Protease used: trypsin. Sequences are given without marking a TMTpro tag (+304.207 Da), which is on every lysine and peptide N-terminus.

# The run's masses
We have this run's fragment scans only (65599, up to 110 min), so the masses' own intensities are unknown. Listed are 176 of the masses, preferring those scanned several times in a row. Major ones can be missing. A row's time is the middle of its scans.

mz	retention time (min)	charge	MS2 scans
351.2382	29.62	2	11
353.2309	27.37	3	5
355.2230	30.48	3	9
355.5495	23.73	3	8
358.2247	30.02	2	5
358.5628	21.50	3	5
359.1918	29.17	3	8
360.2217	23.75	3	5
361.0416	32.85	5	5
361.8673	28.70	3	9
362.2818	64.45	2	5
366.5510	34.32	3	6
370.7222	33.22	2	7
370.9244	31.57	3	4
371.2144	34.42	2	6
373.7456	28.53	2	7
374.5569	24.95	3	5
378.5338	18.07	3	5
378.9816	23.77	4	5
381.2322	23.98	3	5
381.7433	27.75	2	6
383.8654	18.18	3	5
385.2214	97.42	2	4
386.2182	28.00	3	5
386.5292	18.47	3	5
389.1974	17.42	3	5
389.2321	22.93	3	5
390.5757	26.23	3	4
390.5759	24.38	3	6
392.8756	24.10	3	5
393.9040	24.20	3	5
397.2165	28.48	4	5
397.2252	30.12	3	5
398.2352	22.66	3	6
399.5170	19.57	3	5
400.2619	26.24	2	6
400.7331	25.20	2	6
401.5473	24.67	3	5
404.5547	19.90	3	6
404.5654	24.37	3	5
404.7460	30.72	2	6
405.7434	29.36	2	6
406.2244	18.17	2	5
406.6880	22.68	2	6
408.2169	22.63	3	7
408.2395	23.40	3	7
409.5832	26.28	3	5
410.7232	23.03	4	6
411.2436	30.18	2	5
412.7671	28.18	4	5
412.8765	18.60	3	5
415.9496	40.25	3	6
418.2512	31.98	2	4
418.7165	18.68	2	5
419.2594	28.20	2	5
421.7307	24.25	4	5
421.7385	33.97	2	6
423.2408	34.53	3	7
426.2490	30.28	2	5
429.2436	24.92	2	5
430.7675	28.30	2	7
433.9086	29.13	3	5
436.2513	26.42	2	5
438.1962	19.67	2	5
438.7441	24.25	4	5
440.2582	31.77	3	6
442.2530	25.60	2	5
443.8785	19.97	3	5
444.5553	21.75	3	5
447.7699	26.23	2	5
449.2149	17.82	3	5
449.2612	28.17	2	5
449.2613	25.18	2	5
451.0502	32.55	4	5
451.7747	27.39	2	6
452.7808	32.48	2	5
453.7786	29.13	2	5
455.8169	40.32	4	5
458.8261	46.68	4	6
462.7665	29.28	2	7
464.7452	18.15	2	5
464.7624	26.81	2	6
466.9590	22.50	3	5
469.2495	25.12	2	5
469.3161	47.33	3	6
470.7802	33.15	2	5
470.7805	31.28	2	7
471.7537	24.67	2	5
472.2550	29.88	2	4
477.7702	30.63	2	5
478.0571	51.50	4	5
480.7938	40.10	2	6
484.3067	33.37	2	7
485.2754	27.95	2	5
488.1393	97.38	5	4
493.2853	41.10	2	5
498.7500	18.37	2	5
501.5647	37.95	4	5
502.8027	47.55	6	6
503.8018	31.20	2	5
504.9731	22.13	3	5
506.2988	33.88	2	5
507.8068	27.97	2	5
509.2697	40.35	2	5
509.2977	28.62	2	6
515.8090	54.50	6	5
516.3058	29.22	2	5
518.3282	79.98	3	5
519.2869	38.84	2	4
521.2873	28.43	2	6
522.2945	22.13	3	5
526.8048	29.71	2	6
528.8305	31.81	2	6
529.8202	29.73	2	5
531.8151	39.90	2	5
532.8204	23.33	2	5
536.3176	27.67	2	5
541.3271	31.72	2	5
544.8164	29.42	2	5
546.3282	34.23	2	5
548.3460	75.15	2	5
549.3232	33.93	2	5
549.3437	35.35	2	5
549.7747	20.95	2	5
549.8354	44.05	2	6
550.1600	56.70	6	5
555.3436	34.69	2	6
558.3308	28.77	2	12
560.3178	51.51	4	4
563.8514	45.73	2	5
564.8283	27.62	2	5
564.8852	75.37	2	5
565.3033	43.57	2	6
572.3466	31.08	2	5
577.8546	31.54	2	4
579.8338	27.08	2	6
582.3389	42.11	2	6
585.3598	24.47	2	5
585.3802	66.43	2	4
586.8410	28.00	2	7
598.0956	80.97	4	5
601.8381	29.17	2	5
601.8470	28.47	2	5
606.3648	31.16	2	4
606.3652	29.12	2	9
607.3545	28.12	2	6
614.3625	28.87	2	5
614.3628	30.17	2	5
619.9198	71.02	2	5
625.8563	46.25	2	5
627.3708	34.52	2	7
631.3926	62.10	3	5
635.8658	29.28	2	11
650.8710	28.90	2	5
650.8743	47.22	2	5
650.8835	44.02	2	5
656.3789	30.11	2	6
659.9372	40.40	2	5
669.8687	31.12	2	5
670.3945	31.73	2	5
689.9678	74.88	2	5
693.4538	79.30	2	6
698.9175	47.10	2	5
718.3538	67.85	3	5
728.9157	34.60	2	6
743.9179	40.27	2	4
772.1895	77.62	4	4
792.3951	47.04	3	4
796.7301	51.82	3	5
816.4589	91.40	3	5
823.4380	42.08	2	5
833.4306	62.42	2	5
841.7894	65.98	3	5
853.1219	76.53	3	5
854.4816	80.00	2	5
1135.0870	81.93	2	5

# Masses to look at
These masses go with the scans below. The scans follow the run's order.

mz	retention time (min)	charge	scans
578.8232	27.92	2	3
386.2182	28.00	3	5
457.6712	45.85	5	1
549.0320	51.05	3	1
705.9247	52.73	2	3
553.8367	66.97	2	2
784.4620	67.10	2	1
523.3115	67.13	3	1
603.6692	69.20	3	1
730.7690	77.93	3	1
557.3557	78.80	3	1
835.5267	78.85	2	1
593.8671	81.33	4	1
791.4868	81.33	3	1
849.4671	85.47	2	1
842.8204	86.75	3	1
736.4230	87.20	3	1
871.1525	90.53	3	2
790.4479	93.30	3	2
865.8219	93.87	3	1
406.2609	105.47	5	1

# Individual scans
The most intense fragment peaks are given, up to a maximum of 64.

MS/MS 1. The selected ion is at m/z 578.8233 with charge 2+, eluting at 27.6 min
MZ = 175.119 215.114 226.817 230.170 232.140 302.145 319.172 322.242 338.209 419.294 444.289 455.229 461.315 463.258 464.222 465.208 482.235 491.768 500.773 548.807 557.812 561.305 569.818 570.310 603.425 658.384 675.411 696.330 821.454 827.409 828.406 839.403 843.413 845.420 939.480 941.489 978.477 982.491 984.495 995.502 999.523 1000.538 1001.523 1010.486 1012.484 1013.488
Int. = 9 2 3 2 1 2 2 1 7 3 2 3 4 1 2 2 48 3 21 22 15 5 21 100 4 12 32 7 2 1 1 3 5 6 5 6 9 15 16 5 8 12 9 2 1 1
Proposed peptide: RVDYSGR (secure, 98%)
Assigned peaks: prec-NH3 2+ (570.31); y4 (482.24); b3 (675.41); prec-H2O 2+ (569.82); b3-NH3 (658.38); y1 (175.12); y6 (696.33); b1 (461.32); b6 2+ (491.77); y3-NH3 (302.15); b4-NH3 (821.45); y4-NH3 (465.21); y4-H2O (464.22); y3 (319.17); y2-NH3 (215.11); y2 (232.14); b5 2+ (463.26)

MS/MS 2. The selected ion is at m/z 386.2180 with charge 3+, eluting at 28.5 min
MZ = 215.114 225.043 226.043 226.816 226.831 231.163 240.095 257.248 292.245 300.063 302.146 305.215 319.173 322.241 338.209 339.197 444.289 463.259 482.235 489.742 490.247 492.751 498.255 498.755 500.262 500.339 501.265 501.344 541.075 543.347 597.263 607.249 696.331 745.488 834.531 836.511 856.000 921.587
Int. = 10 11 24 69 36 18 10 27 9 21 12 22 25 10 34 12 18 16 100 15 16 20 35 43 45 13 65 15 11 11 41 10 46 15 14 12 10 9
Same neutral mass as scan 1, in a different charge state. Recurring here: scan 1's b5 2+, y3, y4 and y6.
Proposed peptide: RVDYSGR (secure, 99%)
Assigned peaks: y4 (482.24); y6 (696.33); y5 (597.26); b3 2+ (338.21); y3 (319.17); cleaved tag (305.22); b1 2+ (231.16); b5 2+ (463.26); y3-NH3 (302.15); y2-NH3 (215.11)

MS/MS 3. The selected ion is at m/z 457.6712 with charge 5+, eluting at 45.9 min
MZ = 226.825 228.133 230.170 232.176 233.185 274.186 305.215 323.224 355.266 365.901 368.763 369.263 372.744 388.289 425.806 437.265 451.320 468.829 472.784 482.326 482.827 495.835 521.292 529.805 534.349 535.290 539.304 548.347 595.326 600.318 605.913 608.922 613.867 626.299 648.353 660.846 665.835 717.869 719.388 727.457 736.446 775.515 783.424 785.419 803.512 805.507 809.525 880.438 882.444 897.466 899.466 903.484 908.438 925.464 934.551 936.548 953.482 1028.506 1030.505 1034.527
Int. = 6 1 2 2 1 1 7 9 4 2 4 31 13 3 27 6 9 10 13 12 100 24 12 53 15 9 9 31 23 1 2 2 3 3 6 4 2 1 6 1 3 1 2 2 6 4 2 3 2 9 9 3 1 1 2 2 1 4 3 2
Proposed peptide: KLNMMNAEHRK (secure, 99%)
Assigned peaks: b3 2+ (482.83); y6 2+ (529.81); b1 2+ (369.26); b4 2+ (548.35); b2 2+ (425.81); y7 2+ (595.33); y3 2+ (372.74); y5 2+ (472.78); y6-NH3 2+ (521.29); y1 (451.32); cleaved tag (305.22); y4 2+ (437.27); y8 2+ (660.85); b5 2+ (613.87); LN internal (228.13); y3-NH3 (727.46); y9 2+ (717.87)

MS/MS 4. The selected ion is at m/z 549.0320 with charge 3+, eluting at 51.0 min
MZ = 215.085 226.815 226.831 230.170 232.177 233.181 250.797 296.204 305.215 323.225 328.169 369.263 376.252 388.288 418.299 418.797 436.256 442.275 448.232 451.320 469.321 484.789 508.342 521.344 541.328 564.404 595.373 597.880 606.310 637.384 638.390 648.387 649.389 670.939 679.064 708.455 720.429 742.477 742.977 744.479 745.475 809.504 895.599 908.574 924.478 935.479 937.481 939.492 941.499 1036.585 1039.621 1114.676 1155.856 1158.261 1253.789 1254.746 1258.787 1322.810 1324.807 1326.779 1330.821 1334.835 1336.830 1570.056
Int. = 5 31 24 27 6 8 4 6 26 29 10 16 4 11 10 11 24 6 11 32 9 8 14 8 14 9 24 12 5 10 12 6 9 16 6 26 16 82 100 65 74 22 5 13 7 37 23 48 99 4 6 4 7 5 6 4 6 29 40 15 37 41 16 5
Proposed peptide: KVTLGSK (probable, 90%)
Assigned peaks: y1 (451.32); cleaved tag (305.22); y4 (708.46); y3 (595.37); y5 (809.50); b1 2+ (369.26); y6 (908.57); b2 2+ (418.80); b3 2+ (469.32)

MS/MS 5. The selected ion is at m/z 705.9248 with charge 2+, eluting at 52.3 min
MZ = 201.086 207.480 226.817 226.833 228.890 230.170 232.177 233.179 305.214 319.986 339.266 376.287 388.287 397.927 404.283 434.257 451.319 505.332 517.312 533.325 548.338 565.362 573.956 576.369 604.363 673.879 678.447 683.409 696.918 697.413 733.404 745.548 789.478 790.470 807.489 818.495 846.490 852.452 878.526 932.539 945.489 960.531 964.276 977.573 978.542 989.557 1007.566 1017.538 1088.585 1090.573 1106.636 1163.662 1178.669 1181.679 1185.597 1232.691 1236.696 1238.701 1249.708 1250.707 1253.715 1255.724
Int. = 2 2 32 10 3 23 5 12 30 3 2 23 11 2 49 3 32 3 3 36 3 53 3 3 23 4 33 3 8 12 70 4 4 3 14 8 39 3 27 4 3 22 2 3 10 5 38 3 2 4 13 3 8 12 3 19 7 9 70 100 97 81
Proposed peptide: VEAEINK (secure, 99%)
Assigned peaks: b4 (733.40); y2 (565.36); b1 (404.28); b5 (846.49); y6 (1007.57); b2 (533.33); y3 (678.45); y1 (451.32); cleaved tag (305.21); y5 (878.53); b3 (604.36); a1 (376.29); b6 (960.53); y4 (807.49); prec-NH3 2+ (697.41); prec-H2O 2+ (696.92); a5 (818.50); y6-H2O (989.56); a6 (932.54); y4-H2O (789.48); y2-NH3 (548.34); a2 (505.33); a3 (576.37); EA internal (201.09)

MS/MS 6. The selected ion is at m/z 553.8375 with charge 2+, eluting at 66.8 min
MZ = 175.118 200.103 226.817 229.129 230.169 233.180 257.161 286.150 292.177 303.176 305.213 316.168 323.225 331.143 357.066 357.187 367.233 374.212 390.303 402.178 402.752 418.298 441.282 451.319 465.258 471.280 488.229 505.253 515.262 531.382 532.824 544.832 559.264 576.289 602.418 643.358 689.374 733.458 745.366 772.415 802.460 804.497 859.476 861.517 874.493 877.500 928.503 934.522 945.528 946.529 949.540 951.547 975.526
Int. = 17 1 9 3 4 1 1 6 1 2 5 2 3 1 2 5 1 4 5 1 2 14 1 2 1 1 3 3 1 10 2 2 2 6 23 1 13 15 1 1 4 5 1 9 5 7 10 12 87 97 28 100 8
Proposed peptide: LLAMAGAR (secure, 99%)
Assigned peaks: b3 (602.42); y1 (175.12); b4 (733.46); b1 (418.30); y7 (689.37); b2 (531.38); b6 (861.52); y3-NH3 (286.15); y6 (576.29); cleaved tag (305.21); y4-NH3 (357.19); a1 (390.30); b5 (804.50); y4 (374.21); y5-NH3 (488.23); y5 (505.25); y2-NH3 (229.13); y3 (303.18); y6-NH3 (559.26); prec-H2O 2+ (544.83); LAM internal (316.17); AMAG internal (331.14); AGA internal (200.10)

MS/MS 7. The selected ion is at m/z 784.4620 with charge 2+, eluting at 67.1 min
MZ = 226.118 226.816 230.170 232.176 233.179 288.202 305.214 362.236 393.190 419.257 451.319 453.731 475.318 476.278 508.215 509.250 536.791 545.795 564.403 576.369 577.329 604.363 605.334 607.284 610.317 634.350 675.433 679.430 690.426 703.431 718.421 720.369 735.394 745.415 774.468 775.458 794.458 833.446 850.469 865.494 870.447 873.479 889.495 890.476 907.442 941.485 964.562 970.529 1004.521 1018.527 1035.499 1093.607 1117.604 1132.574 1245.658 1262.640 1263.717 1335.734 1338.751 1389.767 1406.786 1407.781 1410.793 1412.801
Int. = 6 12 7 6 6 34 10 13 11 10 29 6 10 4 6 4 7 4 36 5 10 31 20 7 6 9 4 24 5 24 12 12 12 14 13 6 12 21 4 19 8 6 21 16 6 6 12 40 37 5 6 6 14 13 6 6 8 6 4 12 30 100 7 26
Proposed peptide: GLEVADDLK (secure, 99%)
Assigned peaks: b7 (1004.52); y2 (564.40); b3 (604.36); y1 (451.32); y3 (679.43); b4 (703.43); b6 (889.50); y5 (865.49); b8 (1117.60); b5 (774.47); b1 (362.24); y4 (794.46); y6 (964.56); cleaved tag (305.21); b2 (475.32); y7 (1093.61); prec-H2O 2+ (775.46); a3 (576.37); a4 (675.43)

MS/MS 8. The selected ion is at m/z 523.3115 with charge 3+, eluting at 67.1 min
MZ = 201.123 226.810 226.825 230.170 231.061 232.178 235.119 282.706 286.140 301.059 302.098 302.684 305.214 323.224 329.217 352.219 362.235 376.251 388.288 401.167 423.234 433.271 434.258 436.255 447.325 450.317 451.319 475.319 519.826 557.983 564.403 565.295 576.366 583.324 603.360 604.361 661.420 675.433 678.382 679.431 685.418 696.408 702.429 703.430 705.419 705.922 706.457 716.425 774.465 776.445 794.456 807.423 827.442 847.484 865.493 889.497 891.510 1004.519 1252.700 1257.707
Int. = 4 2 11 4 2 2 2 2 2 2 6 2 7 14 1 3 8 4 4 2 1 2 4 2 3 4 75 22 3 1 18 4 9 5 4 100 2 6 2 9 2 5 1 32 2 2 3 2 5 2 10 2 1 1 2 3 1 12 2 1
Same neutral mass as scan 7, at another charge and at about the same time. The peaks in common include scan 7's b5, b6, b7, y1, y2, y3, y4 and y5.
Proposed peptide: GLEVADDLK (secure, 99%)
Assigned peaks: b3 (604.36); y1 (451.32); b4 (703.43); b2 (475.32); y2 (564.40); b7 (1004.52); y4 (794.46); y3 (679.43); a3 (576.37); b1 (362.24); cleaved tag (305.21); a4 (675.43); ADD internal (302.10); b5 (774.47); a2 (447.33); b6 (889.50); VAD internal (286.14); y5 (865.49); DD internal (231.06); VADD internal (401.17); b4-H2O (685.42); y2 2+ (282.71); y4-H2O (776.45); y3-H2O (661.42); y5-H2O (847.48)

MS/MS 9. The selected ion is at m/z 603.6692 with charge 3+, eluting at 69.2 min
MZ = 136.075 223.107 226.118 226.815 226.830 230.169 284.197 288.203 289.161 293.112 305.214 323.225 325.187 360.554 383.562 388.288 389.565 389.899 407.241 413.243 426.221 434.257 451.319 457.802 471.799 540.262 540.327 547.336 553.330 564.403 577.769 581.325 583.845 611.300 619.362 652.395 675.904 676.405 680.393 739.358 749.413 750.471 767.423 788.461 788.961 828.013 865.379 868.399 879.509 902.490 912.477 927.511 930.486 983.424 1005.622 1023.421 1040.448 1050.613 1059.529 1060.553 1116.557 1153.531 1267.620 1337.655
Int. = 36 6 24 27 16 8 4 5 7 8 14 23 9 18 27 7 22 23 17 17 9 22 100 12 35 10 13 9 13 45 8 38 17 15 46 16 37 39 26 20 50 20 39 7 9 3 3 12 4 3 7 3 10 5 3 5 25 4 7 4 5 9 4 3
Proposed peptide: EFVSYEGELK (secure, 99%)
Assigned peaks: y1 (451.32); b4-H2O (749.41); y2 (564.40); b4 (767.42); b2 (581.33); imm(Y) (136.08); b3 (680.39); b1 (434.26); y4 (750.47); a3 (652.40); cleaved tag (305.21); a2 (553.33); b5 (930.49); YE internal (293.11); b5-H2O (912.48); b6 (1059.53); b7 (1116.56); y5 (879.51); a5 (902.49)

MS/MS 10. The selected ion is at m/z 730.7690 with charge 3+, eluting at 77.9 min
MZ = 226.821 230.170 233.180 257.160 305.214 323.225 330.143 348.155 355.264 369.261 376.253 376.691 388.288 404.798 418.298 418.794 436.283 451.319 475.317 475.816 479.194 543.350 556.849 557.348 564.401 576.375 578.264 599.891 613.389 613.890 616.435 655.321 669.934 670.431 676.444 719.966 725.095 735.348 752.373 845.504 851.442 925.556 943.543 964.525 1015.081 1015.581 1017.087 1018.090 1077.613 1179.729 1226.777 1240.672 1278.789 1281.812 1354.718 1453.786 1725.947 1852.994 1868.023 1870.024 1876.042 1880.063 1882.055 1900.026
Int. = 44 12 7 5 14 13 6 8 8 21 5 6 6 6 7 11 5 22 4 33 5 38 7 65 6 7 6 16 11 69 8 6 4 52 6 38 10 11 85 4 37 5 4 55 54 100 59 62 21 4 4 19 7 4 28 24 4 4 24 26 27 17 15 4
Proposed peptide: KVNYIIVPSYMVR (secure, 99%)
Assigned peaks: y6 (752.37); b5 2+ (613.89); b4 2+ (557.35); y8 (964.53); b6 2+ (670.43); b7 2+ (719.97); y7 (851.44); b3 2+ (475.82); y11 (1354.72); y12 (1453.79); y9 (1077.61); b1 2+ (369.26); y10 (1240.67); cleaved tag (305.21); b2 2+ (418.79); y6-NH3 (735.35); prec-NH3 3+ (725.10); PSY internal (348.16); y6 2+ (376.69); PSY-H2O internal (330.14); PSYMV internal (578.26); y5 (655.32); y2-NH3 (257.16); PSYM internal (479.19); b5 (1226.78)

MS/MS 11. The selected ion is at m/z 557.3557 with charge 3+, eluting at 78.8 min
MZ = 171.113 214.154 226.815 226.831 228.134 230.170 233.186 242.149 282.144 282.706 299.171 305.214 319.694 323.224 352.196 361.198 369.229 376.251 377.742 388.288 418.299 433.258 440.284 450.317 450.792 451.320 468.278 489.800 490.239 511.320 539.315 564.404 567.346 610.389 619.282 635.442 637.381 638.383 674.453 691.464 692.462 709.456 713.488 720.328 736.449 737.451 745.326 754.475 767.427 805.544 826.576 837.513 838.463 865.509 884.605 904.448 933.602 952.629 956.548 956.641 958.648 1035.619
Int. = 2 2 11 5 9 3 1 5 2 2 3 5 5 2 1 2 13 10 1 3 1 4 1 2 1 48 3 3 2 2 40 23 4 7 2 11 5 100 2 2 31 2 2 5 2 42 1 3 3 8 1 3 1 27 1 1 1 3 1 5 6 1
Proposed peptide: AYVVQLGALK (secure, 99%)
Assigned peaks: b3 (638.38); y1 (451.32); b4 (737.45); b2 (539.32); y4 (692.46); b5 (865.51); y2 (564.40); y3 (635.44); b1 (376.25); VQ internal (228.13); y5 (805.54); a3 (610.39); QL internal (242.15); cleaved tag (305.21); QLG internal (299.17); a5 (837.51); LG internal (171.11); QL-CO internal (214.15); a2 (511.32); a4 (709.46); y2 2+ (282.71); y4-H2O (674.45); b7 (1035.62); VVQL internal (440.28); y6 (933.60)

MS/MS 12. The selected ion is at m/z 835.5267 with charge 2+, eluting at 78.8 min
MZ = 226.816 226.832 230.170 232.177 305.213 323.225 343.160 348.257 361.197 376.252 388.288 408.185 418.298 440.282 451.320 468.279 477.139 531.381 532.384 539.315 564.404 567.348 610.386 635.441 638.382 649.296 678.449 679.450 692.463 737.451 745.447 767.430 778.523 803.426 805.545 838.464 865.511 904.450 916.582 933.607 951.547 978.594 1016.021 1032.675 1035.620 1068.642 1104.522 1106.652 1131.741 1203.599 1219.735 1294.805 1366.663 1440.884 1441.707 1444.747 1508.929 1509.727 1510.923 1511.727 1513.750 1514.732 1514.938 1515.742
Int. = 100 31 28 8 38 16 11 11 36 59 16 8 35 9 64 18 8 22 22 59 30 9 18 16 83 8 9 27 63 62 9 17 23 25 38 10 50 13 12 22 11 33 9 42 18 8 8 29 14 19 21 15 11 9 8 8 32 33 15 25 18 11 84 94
The same neutral mass as scan 11, in a different charge state and at about the same time. Recurring here: scan 11's b5, b7, y1, y2, y3, y4, y5 and y6.
Proposed peptide: AYVVQLGALK (secure, 99%)
Assigned peaks: b3 (638.38); y1 (451.32); y4 (692.46); b4 (737.45); b1 (376.25); b2 (539.32); b5 (865.51); y7 (1032.68); y5 (805.55); cleaved tag (305.21); b6 (978.59); y2 (564.40); b8 (1106.65); y6 (933.61); b9 (1219.74); b7 (1035.62); a3 (610.39); y3 (635.44); y9 (1294.81); y8 (1131.74); y6-NH3 (916.58); a1 (348.26)
Probably co-isolated: YVAEAITEEWR, 2+, precursor 835.94. Ions: y2 (361.20); b2 (567.35); b4 (767.43); b5 (838.46); y7 (904.45); b6 (951.55); y10 (1203.60)

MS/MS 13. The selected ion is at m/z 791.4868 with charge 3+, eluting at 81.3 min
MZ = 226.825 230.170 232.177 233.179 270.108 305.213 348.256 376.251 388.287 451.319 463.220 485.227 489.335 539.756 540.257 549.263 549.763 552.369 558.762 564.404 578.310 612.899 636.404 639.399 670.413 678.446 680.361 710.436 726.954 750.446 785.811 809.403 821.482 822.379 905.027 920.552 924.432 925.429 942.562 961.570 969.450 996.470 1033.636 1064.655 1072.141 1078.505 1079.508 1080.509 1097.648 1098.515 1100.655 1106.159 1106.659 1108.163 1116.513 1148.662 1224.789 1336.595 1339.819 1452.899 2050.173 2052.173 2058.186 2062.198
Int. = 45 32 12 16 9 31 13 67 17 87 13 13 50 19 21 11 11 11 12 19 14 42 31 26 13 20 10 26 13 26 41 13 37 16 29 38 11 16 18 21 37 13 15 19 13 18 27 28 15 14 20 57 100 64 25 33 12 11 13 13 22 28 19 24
Proposed peptide: AIFNAVLDKNNIK (secure, 99%)
Assigned peaks: y1 (451.32); b1 (376.25); b2 (489.34); y5 2+ (612.90); prec-NH3 3+ (785.81); b6 (920.55); b5 (821.48); b8 (1148.66); b3 (636.40); cleaved tag (305.21); b11 2+ (905.03); b4 (750.45); b12 2+ (961.57); y3 (678.45); y2 (564.40); y11 2+ (942.56); b7 (1033.64); y7 (1452.90); y6 (1339.82); y7 2+ (726.95); y6 2+ (670.41); a1 (348.26); y5 (1224.79)

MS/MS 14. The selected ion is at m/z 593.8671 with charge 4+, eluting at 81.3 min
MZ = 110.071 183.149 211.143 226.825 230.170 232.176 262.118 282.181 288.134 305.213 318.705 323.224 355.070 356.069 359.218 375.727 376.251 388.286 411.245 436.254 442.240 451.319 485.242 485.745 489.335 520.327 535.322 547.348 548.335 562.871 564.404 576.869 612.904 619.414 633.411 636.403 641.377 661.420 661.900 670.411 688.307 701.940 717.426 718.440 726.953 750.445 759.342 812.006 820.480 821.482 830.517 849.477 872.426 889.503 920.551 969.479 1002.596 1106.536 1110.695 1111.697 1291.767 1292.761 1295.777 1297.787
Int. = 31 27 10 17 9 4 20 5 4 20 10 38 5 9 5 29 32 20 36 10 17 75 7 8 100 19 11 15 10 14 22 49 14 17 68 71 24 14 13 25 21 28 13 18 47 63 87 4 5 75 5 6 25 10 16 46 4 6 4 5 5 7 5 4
Same neutral mass as scan 13, at another charge and at about the same time. Shared peaks include scan 13's b4, b5, b6, y1, y2, y5 2+, y6 2+ and y7 2+.
Proposed peptide: AIFNAVLDKNNIK (secure, 99%)
Assigned peaks: b2 (489.34); b5 (821.48); y1 (451.32); b3 (636.40); b4 (750.45); y7 2+ (726.95); b1 (376.25); y6 2+ (670.41); y2 (564.40); cleaved tag (305.21); FN internal (262.12); y7-NH3 2+ (718.44); b6 (920.55); KN internal (547.35); y5 2+ (612.90); y3-NH3 (661.42); y6-NH3 2+ (661.90); DK internal (548.34); y9 2+ (812.01)

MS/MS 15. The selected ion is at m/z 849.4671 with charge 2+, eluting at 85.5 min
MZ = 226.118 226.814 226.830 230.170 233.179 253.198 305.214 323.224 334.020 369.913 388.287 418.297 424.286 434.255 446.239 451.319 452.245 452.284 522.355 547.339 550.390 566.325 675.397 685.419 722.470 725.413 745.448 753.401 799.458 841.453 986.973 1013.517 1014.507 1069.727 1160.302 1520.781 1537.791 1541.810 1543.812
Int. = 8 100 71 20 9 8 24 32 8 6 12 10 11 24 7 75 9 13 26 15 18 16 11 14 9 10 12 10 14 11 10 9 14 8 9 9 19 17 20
Proposed peptide: FNWFNYAK (secure, 99%)
Assigned peaks: y1 (451.32); y2 (522.36); cleaved tag (305.21); b2 (566.33); y4 (799.46); y3 (685.42); b1 (452.28); a1 (424.29); b5 (1013.52)

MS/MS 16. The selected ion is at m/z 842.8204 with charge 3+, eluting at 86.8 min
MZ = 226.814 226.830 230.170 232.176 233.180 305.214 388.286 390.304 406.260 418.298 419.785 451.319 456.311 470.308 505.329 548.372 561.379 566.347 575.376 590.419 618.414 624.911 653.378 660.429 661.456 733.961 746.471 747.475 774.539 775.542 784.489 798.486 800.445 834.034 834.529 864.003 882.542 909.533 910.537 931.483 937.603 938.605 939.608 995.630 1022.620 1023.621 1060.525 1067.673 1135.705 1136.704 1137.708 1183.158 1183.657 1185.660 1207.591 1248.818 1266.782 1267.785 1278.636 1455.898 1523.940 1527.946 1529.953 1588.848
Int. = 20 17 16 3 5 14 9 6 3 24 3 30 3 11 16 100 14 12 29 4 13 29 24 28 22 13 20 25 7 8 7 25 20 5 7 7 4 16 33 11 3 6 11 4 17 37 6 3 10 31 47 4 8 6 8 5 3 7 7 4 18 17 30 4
Proposed peptide: TKTPLVAFEMFSDK (secure, 99%)
Assigned peaks: y1 (451.32); b5 2+ (575.38); b6 2+ (624.91); b7 2+ (660.43); b9 2+ (798.49); y3 (653.38); y4 (800.45); cleaved tag (305.21); b8 2+ (733.96); y2 (566.35); y5 (931.48); b3 2+ (470.31); b3 (939.61); y7 (1207.59); b10 2+ (864.00); y8 (1278.64); y6 (1060.53); b6 (1248.82); b1 (406.26); b2 2+ (419.79)

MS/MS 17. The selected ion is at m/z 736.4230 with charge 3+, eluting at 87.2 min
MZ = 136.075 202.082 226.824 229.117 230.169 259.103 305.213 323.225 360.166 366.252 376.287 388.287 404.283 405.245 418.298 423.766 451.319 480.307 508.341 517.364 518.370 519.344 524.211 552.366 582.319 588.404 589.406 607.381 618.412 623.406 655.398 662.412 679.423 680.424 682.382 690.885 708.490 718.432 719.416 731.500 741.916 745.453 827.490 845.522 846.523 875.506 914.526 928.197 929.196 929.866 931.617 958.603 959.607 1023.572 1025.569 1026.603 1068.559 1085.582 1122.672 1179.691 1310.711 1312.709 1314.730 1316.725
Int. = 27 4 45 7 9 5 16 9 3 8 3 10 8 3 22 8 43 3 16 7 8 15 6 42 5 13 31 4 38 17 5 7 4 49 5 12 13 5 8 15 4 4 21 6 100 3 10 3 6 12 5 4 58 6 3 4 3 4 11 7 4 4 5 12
Proposed peptide: ITVLDLYGNSFGATK (secure, 99%)
Assigned peaks: b5 (846.52); b6 (959.61); y4 (680.42); y1 (451.32); y2 (552.37); b3 (618.41); imm(Y) (136.08); b1 (418.30); y5 (827.49); y3 (623.41); cleaved tag (305.21); b4 (731.50); b2 (519.34); b7 (1122.67); y6 (914.53); y4-H2O (662.41); b8 (1179.69); LD internal (229.12); GNS internal (259.10); a6 (931.62); y8 (1085.58); NS internal (202.08); y8-NH3 (1068.56); y5-H2O 2+ (405.25)

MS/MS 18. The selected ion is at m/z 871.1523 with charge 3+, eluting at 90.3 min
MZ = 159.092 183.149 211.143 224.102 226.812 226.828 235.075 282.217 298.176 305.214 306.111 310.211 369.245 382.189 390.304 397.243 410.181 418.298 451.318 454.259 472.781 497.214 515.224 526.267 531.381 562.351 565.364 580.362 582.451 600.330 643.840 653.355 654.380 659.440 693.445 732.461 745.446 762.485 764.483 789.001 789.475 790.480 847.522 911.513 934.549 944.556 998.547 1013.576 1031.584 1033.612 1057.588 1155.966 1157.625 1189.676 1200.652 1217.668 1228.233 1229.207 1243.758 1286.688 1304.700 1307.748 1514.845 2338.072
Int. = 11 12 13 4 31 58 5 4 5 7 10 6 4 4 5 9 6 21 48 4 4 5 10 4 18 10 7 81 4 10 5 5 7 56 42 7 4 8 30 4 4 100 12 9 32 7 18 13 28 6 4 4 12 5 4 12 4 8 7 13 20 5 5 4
Proposed peptide: LLQMPGSWSPLVSM[+15.9949]AIEK (secure, 99%)
Assigned peaks: b4 (790.48); y2 (580.36); b3 (659.44); y1 (451.32); y3 (693.45); y6-CH4SO (934.55); y4 (764.48); b7 (1031.58); b1 (418.30); b9 (1304.70); b2 (531.38); y6 (998.55); b7-H2O (1013.58); PL internal (211.14); b9-H2O (1286.69); PL-CO internal (183.15); y5-CH4SO (847.52); b8 (1217.67); imm(W) (159.09); SM[+15.9949]A internal (306.11); y2-H2O (562.35); PGSWS internal (515.22); y5 (911.51); SPLV internal (397.24); a4 (762.49); y9-CH4SO (1243.76); cleaved tag (305.21); b6 (944.56); y9 2+ (654.38); y7-CH4SO (1033.61); PLV internal (310.21); y9 (1307.75); a8 (1189.68); SPL internal (298.18); a1 (390.30); b11 (1514.85); SM[+15.9949] internal (235.08)

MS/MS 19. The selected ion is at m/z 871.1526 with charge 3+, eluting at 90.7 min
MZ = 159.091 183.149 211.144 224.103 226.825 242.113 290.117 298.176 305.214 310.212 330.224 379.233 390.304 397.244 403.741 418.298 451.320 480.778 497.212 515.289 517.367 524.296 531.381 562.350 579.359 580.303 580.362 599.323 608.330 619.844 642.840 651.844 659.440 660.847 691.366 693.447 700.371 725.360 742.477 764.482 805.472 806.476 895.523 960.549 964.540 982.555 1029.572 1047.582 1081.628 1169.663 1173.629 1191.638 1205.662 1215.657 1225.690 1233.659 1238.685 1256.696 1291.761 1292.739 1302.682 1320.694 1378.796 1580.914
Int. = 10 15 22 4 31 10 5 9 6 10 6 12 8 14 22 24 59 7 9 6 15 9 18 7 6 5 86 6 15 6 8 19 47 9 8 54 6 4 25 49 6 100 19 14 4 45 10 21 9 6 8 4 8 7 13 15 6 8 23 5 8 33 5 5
The same precursor as scan 18 and at about the same time. A modification may sit on another residue here, which would move the fragments between the two sites. Shared peaks include scan 18's b1, b2, b3, y1, y2, y3 and y4.
Proposed peptide: LLQM[+15.9949]PGSWSPLVSMAIEK (secure, 99%)
Assigned peaks: b4 (806.48); y2 (580.36); y1 (451.32); y3 (693.45); y4 (764.48); b3 (659.44); y6 (982.56); b9 (1320.69); b4-CH4SO (742.48); b1 (418.30); y9 (1291.76); PL internal (211.14); b7 (1047.58); y5 (895.52); b2 (531.38); PL-CO internal (183.15); b8 (1233.66); SPLV internal (397.24); b6 (960.55); b7-H2O (1029.57); PLV internal (310.21); PGS internal (242.11); imm(W) (159.09); y7 (1081.63); SPL internal (298.18); a1 (390.30); b9-H2O (1302.68); b9-CH4SO (1256.70); a8 (1205.66); b8-H2O (1215.66); y2-H2O (562.35); PLVSMA internal (599.32); cleaved tag (305.21); b8-CH4SO (1169.66); SMA internal (290.12); y10 (1378.80); PGS-H2O internal (224.10); y6-H2O (964.54)

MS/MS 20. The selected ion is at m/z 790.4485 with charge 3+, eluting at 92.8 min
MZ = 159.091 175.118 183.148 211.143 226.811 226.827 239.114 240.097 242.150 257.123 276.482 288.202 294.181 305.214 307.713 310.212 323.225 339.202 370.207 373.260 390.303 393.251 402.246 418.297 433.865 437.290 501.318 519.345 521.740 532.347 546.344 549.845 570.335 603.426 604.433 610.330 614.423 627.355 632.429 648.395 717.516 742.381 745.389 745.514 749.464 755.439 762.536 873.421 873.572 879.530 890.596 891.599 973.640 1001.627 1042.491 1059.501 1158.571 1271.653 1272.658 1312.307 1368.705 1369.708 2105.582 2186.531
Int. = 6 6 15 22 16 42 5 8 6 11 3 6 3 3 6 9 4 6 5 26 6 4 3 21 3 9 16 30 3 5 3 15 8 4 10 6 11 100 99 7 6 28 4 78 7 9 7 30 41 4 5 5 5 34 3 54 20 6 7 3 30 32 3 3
Proposed peptide: ITLLQQPLVWMDGPANLR (secure, 99%)
Assigned peaks: y6 (627.36); b3 (632.43); b4 (745.51); y9 (1059.50); b5 (873.57); b6 (1001.63); y12 13C (1369.71); b2 (519.35); y8 (873.42); y12 (1368.71); y7 (742.38); PL internal (211.14); b1 (418.30); y10 (1158.57); PL-CO internal (183.15); QQ internal (257.12); b3-H2O (614.42); a3 (604.43); PLV internal (310.21); y5 (570.34); y11 13C (1272.66); a4 (717.52); imm(W) (159.09); y1 (175.12); y11 (1271.65); a1 (390.30); y2 (288.20); y6-NH3 (610.33); QPL internal (339.20); LQ internal (242.15); a6 (973.64); LQQ internal (370.21); y3 (402.25); y9-NH3 2+ (521.74); cleaved tag (305.21)

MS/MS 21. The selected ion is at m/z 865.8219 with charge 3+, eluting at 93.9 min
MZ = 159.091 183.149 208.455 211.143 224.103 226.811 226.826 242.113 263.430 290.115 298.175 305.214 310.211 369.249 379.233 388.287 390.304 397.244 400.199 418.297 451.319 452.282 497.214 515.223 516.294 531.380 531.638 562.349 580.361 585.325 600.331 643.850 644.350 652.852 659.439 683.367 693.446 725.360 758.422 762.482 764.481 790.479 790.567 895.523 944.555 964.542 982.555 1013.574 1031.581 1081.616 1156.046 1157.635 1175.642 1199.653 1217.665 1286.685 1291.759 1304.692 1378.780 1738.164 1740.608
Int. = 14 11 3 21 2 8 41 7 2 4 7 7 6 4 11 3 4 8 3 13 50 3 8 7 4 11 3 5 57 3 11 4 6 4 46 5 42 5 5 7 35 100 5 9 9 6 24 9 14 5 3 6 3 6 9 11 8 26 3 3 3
Against scan 18, this peptide measures about 15.99 Da lighter. Shared peaks include scan 18's b6, b7, b8, b9, y1, y2, y3 and y4. Moved by the same mass: that scan's y5 to 895.52, y6 to 982.56, y9 to 1291.76.
Proposed peptide: LLQMPGSWSPLVSMAIEK (secure, 99%)
Assigned peaks: b4 (790.48); y2 (580.36); y1 (451.32); b3 (659.44); y3 (693.45); y4 (764.48); b9 (1304.69); y6 (982.56); PL internal (211.14); imm(W) (159.09); b7 (1031.58); b1 (418.30); b9-H2O (1286.69); PL-CO internal (183.15); b2 (531.38); y5 (895.52); b8 (1217.67); b6 (944.56); b7-H2O (1013.57); y9 (1291.76); SPLV internal (397.24); PGSWS internal (515.22); PGS internal (242.11); SPL internal (298.18); cleaved tag (305.21); a4 (762.48); PLV internal (310.21); b8-H2O (1199.65); y6-H2O (964.54); y2-H2O (562.35); y7 (1081.62); a1 (390.30); SMA internal (290.12); y10 (1378.78); PGS-H2O internal (224.10)

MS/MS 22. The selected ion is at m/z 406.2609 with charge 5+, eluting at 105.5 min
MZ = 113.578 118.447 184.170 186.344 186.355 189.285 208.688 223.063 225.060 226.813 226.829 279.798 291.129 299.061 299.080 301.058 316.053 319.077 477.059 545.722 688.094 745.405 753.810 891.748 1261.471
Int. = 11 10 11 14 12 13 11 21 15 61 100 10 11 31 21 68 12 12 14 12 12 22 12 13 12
Proposed peptide: none found

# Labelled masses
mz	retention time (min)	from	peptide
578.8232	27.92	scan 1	RVDYSGR
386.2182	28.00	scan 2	RVDYSGR
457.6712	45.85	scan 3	KLNMMNAEHRK
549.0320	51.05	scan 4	KVTLGSK
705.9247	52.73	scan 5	VEAEINK
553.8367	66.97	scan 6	LLAMAGAR
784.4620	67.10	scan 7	GLEVADDLK
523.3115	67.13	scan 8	GLEVADDLK
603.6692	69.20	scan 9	EFVSYEGELK
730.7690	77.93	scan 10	KVNYIIVPSYMVR
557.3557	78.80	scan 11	AYVVQLGALK
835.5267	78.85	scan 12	AYVVQLGALK
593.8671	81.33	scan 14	AIFNAVLDKNNIK
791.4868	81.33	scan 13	AIFNAVLDKNNIK
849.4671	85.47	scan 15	FNWFNYAK
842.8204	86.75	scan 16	TKTPLVAFEMFSDK
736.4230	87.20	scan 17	ITVLDLYGNSFGATK
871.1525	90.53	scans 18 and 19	LLQMPGSWSPLVSM[+15.9949]AIEK
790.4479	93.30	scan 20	ITLLQQPLVWMDGPANLR
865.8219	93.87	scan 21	LLQMPGSWSPLVSMAIEK
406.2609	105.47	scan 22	unknown